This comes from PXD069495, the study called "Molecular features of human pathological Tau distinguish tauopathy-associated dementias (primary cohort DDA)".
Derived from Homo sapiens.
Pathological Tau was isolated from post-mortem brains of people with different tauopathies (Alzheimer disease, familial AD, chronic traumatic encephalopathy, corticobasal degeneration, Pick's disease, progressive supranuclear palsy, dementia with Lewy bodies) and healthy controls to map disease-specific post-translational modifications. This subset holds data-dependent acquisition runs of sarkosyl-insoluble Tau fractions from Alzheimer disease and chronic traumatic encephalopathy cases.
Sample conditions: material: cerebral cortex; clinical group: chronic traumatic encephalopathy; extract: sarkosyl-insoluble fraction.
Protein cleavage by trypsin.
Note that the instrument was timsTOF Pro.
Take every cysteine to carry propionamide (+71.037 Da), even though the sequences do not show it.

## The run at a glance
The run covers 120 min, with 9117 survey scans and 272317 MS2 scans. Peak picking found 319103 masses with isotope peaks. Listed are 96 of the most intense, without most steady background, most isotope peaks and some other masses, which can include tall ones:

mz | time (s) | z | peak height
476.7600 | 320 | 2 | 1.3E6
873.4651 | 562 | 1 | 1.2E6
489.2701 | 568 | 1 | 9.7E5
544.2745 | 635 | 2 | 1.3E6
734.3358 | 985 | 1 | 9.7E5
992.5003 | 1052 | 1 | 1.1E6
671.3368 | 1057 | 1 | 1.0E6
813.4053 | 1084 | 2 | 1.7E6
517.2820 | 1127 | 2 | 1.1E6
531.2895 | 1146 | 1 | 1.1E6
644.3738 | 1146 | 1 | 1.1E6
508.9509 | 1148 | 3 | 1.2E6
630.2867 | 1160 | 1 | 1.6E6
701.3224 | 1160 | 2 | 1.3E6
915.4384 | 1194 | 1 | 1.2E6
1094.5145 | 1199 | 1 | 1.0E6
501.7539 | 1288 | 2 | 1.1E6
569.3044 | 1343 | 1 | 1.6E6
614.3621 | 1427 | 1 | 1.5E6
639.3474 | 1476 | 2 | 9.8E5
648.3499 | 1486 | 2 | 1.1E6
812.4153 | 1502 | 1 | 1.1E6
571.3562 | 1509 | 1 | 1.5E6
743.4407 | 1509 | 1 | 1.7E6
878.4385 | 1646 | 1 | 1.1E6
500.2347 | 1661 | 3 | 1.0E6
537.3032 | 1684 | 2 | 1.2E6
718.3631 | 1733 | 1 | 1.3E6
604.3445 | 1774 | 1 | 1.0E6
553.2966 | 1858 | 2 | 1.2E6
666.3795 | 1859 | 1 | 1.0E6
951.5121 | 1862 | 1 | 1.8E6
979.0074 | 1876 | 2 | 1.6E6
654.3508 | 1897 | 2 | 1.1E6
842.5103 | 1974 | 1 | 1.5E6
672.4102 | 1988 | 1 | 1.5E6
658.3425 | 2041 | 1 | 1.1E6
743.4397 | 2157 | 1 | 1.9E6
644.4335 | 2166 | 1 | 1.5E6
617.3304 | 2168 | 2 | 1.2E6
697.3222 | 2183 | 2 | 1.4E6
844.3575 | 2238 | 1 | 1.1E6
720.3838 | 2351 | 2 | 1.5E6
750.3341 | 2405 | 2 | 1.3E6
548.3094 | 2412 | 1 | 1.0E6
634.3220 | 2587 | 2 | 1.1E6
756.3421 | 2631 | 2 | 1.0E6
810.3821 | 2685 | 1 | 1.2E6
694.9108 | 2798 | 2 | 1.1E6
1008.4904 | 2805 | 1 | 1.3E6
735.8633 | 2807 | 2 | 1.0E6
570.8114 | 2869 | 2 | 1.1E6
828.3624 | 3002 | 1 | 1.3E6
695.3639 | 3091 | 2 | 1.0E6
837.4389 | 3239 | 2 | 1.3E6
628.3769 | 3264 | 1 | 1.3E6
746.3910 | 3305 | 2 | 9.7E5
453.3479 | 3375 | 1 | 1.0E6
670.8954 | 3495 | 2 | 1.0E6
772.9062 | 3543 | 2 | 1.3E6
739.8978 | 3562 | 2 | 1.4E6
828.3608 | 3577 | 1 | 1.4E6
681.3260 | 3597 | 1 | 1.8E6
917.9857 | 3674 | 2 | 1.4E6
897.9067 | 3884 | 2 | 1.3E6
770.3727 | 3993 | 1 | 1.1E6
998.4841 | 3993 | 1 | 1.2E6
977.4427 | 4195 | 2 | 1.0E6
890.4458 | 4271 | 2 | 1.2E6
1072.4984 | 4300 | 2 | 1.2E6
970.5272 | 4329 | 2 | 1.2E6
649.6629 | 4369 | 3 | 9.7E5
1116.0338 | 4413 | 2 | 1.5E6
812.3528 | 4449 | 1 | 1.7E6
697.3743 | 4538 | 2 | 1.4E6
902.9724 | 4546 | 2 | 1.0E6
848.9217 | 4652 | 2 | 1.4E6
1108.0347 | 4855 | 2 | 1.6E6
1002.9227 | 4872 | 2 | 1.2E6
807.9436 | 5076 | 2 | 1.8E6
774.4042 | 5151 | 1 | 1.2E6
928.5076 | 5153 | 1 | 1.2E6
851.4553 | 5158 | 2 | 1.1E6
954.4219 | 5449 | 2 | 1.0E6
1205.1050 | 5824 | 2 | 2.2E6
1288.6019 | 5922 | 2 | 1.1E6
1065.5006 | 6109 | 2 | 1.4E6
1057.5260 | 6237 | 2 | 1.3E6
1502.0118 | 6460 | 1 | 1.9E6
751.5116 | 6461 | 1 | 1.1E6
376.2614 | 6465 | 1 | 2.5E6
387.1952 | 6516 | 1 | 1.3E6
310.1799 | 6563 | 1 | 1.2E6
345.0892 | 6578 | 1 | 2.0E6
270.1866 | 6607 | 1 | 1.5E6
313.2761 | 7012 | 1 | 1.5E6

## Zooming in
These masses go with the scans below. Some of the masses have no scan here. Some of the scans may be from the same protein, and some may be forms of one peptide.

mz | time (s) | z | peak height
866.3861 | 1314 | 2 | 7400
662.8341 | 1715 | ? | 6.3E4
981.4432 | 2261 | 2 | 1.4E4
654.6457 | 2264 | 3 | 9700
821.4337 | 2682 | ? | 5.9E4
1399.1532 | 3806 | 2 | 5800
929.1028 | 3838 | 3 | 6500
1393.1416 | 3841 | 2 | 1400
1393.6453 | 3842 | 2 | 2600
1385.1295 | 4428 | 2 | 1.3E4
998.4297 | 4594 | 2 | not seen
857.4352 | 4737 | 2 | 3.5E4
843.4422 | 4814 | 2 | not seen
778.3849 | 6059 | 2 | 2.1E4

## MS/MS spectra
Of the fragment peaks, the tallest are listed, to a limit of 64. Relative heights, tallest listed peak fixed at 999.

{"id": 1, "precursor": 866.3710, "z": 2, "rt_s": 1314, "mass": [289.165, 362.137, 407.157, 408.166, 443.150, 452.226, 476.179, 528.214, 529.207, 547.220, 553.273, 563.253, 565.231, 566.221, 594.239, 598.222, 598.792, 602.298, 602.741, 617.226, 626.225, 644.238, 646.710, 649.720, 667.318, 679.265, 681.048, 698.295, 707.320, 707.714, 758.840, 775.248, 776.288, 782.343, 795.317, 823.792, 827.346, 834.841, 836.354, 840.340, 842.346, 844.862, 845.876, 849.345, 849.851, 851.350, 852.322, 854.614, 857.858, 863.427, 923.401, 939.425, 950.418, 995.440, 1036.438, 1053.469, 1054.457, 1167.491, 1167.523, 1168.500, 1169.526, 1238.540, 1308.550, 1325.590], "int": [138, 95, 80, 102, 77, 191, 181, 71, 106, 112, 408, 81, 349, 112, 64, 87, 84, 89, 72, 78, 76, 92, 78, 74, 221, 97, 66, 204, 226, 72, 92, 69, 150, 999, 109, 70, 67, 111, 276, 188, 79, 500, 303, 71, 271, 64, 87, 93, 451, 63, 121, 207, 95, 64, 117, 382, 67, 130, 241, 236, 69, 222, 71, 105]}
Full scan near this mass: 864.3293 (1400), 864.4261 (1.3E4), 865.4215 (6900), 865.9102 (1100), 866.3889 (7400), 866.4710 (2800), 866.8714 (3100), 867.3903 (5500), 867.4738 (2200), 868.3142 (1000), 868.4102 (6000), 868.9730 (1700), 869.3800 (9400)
Matches:
* GDFSSANNR[Deamidated]DNTYNR, probability 90%
Assignments:
- y_2, 289.165
- b_4, 407.157
- y_3, 452.226
- b_5-H2O, 476.179
- b_6-H2O, 547.220
- y_4, 553.273
- b_6, 565.231
- y_5, 667.318
- b_7, 679.265
- y_12-NH3++, 698.295
- b_8-NH3, 776.288
- y_6, 782.343
- precursor-NH3++, 857.858
- y_7, 939.425
- y_8-NH3, 1036.438
- y_8, 1053.469
- y_9, 1167.523
- y_10, 1238.540
- y_11-NH3, 1308.550
- y_11, 1325.590

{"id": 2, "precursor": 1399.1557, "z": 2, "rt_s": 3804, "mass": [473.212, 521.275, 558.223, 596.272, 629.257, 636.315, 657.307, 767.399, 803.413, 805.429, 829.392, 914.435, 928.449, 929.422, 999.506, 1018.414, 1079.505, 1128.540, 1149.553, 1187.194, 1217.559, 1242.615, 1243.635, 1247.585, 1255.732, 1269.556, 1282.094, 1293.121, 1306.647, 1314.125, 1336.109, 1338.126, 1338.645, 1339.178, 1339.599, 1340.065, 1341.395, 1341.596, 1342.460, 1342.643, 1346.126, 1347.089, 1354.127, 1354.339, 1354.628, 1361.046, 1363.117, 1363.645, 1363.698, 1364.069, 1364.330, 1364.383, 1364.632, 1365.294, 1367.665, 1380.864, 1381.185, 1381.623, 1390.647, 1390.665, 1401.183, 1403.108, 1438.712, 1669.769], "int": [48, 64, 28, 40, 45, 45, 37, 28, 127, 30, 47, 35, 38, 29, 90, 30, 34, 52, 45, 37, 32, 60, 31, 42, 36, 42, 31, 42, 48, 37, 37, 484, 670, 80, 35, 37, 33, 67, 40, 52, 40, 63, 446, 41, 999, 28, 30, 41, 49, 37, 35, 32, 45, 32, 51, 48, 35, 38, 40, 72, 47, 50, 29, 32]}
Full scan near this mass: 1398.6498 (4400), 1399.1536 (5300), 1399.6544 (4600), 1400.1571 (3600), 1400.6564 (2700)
Matches:
* AYHEQLSVAEITSSCFEPNSQMVK[Formyl], probability 35%
Assignments:
- b_5, 629.257
- int. PNSQMV, 657.307
- b_7, 829.392
- b_8, 928.449
- b_9, 999.506
- b_10, 1128.540
- y_22++, 1282.094
- b_12, 1342.643
- y_23-H2O++, 1354.628
- y_23++, 1363.645
- precursor-NH3++, 1390.647
- y_14, 1669.769

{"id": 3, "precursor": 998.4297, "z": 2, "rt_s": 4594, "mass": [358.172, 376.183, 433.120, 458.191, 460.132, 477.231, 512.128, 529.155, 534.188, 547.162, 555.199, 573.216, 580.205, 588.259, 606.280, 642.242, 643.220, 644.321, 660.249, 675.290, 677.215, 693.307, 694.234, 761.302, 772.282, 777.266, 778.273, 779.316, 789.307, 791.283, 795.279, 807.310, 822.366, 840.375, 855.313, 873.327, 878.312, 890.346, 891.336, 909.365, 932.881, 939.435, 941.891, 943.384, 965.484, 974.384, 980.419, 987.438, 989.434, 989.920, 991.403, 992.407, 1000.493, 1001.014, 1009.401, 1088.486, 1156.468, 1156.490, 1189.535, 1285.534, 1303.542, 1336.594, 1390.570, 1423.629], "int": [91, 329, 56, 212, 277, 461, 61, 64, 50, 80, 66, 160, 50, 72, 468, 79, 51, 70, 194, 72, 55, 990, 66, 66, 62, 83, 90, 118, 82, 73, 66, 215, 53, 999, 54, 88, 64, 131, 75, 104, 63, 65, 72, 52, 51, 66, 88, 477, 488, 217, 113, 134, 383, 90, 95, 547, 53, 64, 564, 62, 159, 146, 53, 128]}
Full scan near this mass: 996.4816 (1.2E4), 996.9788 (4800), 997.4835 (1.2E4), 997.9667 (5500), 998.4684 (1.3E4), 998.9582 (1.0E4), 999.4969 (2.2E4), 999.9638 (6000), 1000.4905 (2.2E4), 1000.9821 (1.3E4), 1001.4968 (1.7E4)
Matches:
* INDDDSFTTFFSETGN[Deamidated]GK, probability 95%
Assignments:
- y_4-H2O, 358.172
- y_4, 376.183
- int. DDDS, 433.120
- b_4, 458.191
- int. NDDD, 460.132
- y_5, 477.231
- b_5-H2O, 555.199
- b_5, 573.216
- y_6-H2O, 588.259
- y_6, 606.280
- b_6-H2O, 642.242
- b_6-NH3, 643.220
- b_6, 660.249
- y_7-H2O, 675.290
- y_7, 693.307
- b_7-H2O, 789.307
- b_7, 807.310
- y_8-H2O, 822.366
- y_8, 840.375
- b_8-H2O, 890.346
- b_8-NH3, 891.336
- y_17-H2O++, 932.881
- y_17++, 941.891
- y_9, 987.438
- precursor-H2O++, 989.434
- precursor-NH3++, 989.920
- b_9-H2O, 991.403
- b_9-H2O iso1, 992.407
- b_9, 1009.401
- y_10, 1088.486
- b_10, 1156.490
- y_11, 1189.535
- b_11-H2O, 1285.534
- b_11, 1303.542
- y_12, 1336.594
- b_12, 1390.570
- y_13, 1423.629

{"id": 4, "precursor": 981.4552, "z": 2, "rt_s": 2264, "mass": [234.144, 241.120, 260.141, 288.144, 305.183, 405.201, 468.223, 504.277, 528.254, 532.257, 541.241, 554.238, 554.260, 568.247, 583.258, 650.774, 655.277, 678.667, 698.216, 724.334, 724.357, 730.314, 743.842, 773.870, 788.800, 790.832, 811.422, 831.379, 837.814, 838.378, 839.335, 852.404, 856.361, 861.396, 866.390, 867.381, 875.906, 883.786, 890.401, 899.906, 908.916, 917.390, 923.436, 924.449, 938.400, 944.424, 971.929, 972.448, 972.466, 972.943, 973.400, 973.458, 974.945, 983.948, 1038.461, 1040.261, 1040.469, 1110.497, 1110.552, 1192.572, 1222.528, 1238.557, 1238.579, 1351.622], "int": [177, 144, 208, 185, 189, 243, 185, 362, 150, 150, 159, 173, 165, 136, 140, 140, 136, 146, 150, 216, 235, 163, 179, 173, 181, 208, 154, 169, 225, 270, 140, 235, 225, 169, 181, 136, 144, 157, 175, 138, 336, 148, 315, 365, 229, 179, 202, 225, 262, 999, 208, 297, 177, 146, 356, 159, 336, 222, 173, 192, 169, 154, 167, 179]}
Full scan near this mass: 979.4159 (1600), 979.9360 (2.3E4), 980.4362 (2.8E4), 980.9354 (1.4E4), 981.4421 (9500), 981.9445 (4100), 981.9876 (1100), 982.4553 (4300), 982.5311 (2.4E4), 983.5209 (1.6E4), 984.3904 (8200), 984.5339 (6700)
Matches:
* CLEHGIQADGTFDAQASK, probability 85%
Assignments:
- y_2, 234.144
- a_2, 260.141
- y_3, 305.183
- y_5, 504.277
- b_4, 554.238
- b_6, 724.334
- b_7, 852.404
- b_16-NH3++, 856.361
- b_8, 923.436
- y_9, 924.449
- precursor-H2O++, 972.448
- precursor-NH3++, 972.943
- b_9, 1038.461
- y_11, 1110.497
- y_12, 1238.557

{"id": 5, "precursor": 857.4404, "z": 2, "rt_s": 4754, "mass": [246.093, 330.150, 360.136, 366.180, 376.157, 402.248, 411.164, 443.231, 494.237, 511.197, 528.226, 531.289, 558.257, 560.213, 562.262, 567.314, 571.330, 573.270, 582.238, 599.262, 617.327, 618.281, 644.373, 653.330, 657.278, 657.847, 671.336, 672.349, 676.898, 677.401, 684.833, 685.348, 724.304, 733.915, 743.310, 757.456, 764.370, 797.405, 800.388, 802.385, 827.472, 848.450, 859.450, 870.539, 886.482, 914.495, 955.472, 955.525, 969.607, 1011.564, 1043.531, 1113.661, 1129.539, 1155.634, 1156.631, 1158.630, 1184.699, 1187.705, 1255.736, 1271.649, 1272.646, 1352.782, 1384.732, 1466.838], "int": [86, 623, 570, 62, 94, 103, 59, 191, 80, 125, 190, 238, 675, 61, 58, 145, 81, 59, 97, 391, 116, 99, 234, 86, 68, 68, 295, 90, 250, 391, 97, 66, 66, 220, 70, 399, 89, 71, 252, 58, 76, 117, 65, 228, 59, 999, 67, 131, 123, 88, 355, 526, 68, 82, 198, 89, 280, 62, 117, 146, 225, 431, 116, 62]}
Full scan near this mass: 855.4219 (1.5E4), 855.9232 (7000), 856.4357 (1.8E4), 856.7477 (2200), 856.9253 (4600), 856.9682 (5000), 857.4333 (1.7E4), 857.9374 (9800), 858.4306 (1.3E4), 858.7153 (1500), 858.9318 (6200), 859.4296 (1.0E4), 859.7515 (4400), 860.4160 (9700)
Matches:
* [Formyl]-AVMIDLEPTVVDEVR, probability 35%
Assignments:
- b_3, 330.150
- b_4, 443.231
- b_5, 558.257
- y_5, 617.327
- b_6-H2O, 653.330
- b_6, 671.336
- b_7, 800.388
- precursor-H2O++, 848.450
- y_8, 914.495
- y_9, 1043.531
- y_10, 1156.631
- y_11, 1271.649
- y_11 iso1, 1272.646
- y_12, 1384.732

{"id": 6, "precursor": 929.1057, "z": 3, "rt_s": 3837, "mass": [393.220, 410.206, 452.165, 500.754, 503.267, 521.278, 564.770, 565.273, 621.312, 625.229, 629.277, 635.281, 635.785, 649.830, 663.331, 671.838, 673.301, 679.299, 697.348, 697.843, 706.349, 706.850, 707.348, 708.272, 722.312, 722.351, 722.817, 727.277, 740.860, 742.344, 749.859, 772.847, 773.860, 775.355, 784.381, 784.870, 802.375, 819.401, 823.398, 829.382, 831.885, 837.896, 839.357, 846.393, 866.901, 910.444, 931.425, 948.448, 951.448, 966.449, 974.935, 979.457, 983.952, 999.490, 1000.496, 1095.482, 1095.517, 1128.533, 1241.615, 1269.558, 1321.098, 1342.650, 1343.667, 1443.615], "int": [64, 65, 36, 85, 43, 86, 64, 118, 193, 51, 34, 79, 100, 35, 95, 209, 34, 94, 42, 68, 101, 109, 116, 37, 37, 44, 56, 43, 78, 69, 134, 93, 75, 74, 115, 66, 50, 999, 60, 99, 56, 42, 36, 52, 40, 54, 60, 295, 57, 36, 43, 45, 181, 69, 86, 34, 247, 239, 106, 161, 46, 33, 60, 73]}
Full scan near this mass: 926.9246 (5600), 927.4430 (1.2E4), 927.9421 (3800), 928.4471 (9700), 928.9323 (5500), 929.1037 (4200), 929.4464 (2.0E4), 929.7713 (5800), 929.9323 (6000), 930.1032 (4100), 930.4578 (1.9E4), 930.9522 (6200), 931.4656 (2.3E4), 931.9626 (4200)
Matches:
* AYHEQLSVAEITSSCFEPNSQM[Oxidation]VK, probability 99%
Assignments:
- y_3, 393.220
- y_7++, 410.206
- y_4-H2O, 503.267
- y_4, 521.278
- b_10++, 564.770
- b_11++, 621.312
- b_5, 629.277
- y_10++, 635.281
- y_10++ iso1, 635.785
- b_12-NH3++, 663.331
- b_12++, 671.838
- int. PNSQM[Oxidation]V, 673.301
- b_13-H2O++, 706.349
- b_13-NH3++, 706.850
- b_13-NH3++ iso1, 707.348
- y_12++, 722.312
- y_6, 722.351
- y_12++ iso1, 722.817
- b_6, 742.344
- b_14-H2O++, 749.859
- y_13++, 772.847
- y_7-NH3, 802.375
- y_7, 819.401
- b_7, 829.382
- b_8-H2O, 910.444
- y_8-NH3, 931.425
- y_8, 948.448
- b_17-H2O++, 974.935
- b_17++, 983.952
- b_9, 999.490
- b_9 iso1, 1000.496
- y_9, 1095.517
- b_10, 1128.533
- b_11, 1241.615
- y_10, 1269.558
- b_12, 1342.650
- y_12, 1443.615

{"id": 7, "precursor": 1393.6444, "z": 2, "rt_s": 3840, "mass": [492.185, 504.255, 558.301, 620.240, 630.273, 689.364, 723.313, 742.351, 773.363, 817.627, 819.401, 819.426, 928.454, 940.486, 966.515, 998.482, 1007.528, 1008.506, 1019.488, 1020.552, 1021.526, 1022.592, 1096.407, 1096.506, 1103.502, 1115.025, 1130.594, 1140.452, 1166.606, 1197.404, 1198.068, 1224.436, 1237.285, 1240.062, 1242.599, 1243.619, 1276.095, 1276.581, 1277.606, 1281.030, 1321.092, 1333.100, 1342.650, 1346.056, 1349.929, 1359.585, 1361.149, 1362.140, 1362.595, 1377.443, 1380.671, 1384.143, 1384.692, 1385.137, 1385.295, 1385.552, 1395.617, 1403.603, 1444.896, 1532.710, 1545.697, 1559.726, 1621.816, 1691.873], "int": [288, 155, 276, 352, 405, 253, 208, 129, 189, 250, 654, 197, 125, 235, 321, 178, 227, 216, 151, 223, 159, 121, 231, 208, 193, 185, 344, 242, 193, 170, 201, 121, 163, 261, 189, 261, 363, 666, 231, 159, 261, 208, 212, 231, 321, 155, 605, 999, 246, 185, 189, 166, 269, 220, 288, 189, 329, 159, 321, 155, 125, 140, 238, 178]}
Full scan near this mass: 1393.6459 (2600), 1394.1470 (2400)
Matches: no reliable match

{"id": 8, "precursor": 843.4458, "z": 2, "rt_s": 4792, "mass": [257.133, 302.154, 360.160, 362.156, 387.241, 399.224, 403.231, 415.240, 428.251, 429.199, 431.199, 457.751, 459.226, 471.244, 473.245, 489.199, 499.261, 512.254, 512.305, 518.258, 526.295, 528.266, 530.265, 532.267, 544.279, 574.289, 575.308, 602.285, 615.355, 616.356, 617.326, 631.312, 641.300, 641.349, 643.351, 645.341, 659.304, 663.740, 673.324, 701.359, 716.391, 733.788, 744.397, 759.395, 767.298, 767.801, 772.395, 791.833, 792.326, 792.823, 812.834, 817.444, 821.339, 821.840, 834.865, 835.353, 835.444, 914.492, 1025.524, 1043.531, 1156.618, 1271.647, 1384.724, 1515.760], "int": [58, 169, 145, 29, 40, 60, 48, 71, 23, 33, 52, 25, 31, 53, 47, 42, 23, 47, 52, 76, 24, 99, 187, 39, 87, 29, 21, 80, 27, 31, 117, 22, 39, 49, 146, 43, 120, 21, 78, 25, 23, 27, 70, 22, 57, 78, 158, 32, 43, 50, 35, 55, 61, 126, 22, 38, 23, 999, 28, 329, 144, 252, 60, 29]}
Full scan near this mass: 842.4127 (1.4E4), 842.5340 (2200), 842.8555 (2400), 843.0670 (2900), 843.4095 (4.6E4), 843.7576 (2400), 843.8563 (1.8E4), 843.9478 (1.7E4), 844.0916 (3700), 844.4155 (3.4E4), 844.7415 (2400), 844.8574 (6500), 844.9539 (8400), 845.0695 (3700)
Matches:
* AVMIDLEPTVVDEVR, probability 99%
Assignments:
- b_3, 302.154
- int. MID, 360.160
- a_4, 387.241
- y_3, 403.231
- b_4, 415.240
- y_8++, 457.751
- int. VMID, 459.226
- int. IDLE, 471.244
- int. MIDL, 473.245
- b_5-H2O, 512.254
- y_4, 518.258
- b_5, 530.265
- a_6, 615.355
- y_5, 617.326
- b_6, 643.351
- y_6, 716.391
- a_7, 744.397
- b_7, 772.395
- y_7, 817.444
- y_8, 914.492
- y_9-H2O, 1025.524
- y_9, 1043.531
- y_10, 1156.618
- y_11, 1271.647
- y_12, 1384.724
- y_13, 1515.760

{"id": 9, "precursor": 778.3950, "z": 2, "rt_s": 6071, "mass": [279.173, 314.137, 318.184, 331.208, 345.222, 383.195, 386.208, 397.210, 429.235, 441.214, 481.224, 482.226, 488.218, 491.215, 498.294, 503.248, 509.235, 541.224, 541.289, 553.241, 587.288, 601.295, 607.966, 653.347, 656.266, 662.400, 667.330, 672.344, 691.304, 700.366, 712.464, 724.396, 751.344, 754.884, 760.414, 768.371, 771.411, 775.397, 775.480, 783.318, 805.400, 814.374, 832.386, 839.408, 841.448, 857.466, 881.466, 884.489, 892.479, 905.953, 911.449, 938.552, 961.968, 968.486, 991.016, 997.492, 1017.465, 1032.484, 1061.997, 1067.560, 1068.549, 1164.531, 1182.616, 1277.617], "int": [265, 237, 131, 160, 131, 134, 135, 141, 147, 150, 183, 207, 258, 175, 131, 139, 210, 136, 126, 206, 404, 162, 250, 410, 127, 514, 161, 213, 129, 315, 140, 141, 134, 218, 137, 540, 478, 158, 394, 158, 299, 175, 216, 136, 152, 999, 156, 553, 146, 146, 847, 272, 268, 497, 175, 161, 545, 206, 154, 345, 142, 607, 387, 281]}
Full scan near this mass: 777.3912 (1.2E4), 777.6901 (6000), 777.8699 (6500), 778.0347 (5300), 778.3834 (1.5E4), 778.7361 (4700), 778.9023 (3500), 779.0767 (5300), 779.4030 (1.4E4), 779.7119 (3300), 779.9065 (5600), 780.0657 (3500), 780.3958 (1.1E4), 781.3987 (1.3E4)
Matches:
* LTDACSGLQGFLIF, probability 70%
Assignments:
- y_2, 279.173
- b_4-H2O, 383.195
- y_6, 724.396
- b_8-H2O, 814.374
- b_8, 832.386
- b_10, 1017.465
- b_11, 1164.531
- b_12, 1277.617

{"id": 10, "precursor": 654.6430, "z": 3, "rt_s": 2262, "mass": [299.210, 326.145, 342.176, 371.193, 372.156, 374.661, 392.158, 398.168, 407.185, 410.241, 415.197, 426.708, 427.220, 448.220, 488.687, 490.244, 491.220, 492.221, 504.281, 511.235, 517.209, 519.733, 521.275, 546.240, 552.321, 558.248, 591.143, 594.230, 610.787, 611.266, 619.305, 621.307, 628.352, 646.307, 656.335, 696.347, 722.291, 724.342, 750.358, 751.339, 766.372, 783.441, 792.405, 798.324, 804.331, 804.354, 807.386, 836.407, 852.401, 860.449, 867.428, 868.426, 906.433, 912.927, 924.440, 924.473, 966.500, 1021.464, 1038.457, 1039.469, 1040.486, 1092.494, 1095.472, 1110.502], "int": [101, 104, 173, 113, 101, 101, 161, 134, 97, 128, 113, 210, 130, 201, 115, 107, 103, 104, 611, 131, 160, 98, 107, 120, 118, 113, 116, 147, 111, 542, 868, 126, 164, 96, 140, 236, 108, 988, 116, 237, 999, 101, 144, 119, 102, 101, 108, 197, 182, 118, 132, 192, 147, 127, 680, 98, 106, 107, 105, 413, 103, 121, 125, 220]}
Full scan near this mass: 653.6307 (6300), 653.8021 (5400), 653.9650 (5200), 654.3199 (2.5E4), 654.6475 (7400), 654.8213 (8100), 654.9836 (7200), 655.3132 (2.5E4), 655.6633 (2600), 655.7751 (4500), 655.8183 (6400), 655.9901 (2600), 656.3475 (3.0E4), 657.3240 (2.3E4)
The same neutral mass as scan 4, at another charge and at about the same time. Shared peaks include that scan's b_6, b_7, b_9, y_5, y_9 and y_11.
Matches:
* CLEHGIQADGTFDAQASK, probability 99%
Assignments:
- b_7++, 426.708
- y_5, 504.281
- y_10-H2O++, 511.235
- b_9++, 519.733
- y_12-H2O++, 610.787
- b_5, 611.266
- y_6, 619.305
- a_6, 696.347
- b_6, 724.342
- y_7, 766.372
- b_7, 852.401
- y_8, 867.428
- y_9-H2O, 906.433
- y_9, 924.440
- y_10-H2O, 1021.464
- b_9, 1038.457
- y_10, 1039.469
- y_11-H2O, 1092.494
- b_10, 1095.472
- y_11, 1110.502

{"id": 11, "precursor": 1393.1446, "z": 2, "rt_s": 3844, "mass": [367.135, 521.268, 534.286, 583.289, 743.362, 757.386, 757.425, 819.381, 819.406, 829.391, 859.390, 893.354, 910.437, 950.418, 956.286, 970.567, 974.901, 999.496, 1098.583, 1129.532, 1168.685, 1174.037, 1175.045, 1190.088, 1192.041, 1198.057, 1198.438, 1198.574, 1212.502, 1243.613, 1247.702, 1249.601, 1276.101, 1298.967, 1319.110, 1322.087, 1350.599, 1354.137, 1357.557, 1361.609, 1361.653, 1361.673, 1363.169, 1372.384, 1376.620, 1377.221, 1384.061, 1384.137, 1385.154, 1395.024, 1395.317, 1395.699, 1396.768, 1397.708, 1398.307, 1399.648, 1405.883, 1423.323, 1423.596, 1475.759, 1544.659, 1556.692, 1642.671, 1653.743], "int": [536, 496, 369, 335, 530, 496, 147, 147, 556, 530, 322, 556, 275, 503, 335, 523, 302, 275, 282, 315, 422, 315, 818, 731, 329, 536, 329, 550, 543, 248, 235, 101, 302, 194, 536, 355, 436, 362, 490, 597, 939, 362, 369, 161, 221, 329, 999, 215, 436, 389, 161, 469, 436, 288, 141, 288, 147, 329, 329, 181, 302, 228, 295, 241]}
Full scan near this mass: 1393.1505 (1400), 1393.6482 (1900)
The same neutral mass as scan 6, at another charge and at about the same time. Recurring here: scan 6's b_7, b_9, y_4 and y_7.
Matches:
* AYHEQLSVAEITSSCFEPNSQM[Oxidation]VK, probability 90%
Assignments:
- y_4, 521.268
- y_7, 819.406
- b_7, 829.391
- b_8-H2O, 910.437
- b_9, 999.496
- y_21-H2O++, 1198.574
- y_22++, 1276.101
- precursor-H2O++, 1384.137
- y_13, 1544.659

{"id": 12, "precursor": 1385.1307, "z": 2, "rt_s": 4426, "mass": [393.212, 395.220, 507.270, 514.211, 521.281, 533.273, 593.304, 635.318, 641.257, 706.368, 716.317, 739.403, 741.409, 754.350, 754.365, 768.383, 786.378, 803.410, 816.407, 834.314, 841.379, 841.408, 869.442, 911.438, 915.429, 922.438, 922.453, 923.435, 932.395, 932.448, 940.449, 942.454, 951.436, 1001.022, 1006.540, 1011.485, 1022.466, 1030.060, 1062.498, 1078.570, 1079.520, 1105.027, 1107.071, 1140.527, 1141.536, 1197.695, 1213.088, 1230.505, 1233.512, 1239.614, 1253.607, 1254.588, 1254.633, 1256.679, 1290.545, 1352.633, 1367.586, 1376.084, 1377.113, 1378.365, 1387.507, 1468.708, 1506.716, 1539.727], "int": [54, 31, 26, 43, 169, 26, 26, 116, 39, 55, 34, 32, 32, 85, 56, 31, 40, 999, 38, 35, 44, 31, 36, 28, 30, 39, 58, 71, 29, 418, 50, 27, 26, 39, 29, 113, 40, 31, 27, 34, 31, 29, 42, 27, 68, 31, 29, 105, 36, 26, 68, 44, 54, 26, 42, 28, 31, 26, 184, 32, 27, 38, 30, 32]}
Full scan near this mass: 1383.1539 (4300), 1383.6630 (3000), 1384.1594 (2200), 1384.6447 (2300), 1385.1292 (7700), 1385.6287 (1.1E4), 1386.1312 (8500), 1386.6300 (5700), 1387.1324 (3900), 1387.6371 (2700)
Matches:
* AYHEQLSVAEITSSCFEPNSQMVK, probability 60%
Assignments:
- y_6, 706.368
- y_7-NH3, 786.378
- y_7, 803.410
- b_8-NH3, 911.438
- y_8-NH3, 915.429
- y_8, 932.448
- y_9-NH3, 1062.498
- y_9, 1079.520

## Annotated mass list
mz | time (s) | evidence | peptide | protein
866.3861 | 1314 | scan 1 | GDFSSANNR[Deamidated]DNTYNR | FGA
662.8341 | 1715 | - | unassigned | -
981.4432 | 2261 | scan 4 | CLEHGIQADGTFDAQASK | TUBA8
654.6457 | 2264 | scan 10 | CLEHGIQADGTFDAQASK | TUBA8
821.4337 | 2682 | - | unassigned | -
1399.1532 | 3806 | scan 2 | AYHEQLSVAEITSSCFEPNSQMVK[Formyl] (only a guess) | TUBA8, if the peptide is right
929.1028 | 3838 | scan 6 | AYHEQLSVAEITSSCFEPNSQM[Oxidation]VK | TUBA8
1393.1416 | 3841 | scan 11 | AYHEQLSVAEITSSCFEPNSQM[Oxidation]VK | TUBA8
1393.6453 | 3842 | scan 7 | unassigned | -
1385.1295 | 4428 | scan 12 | AYHEQLSVAEITSSCFEPNSQMVK (uncertain) | TUBA8, if the peptide is right
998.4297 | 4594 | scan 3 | INDDDSFTTFFSETGN[Deamidated]GK | TUBA8
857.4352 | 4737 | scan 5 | [Formyl]-AVMIDLEPTVVDEVR (only a guess) | TUBA8, if the peptide is right
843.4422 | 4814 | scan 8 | AVMIDLEPTVVDEVR | TUBA8
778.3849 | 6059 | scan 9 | LTDACSGLQGFLIF (uncertain) | TUBA8, if the peptide is right

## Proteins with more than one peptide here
- Scans 3, 4, 6, 8, 10 and 11: 4 peptides of Tubulin alpha-8 chain (TUBA8, Q9NY65). These scans cover residues 25-60, 65-79 and 281-304 of its 449 residues. Scans 2, 5, 9 and 12 may belong here too.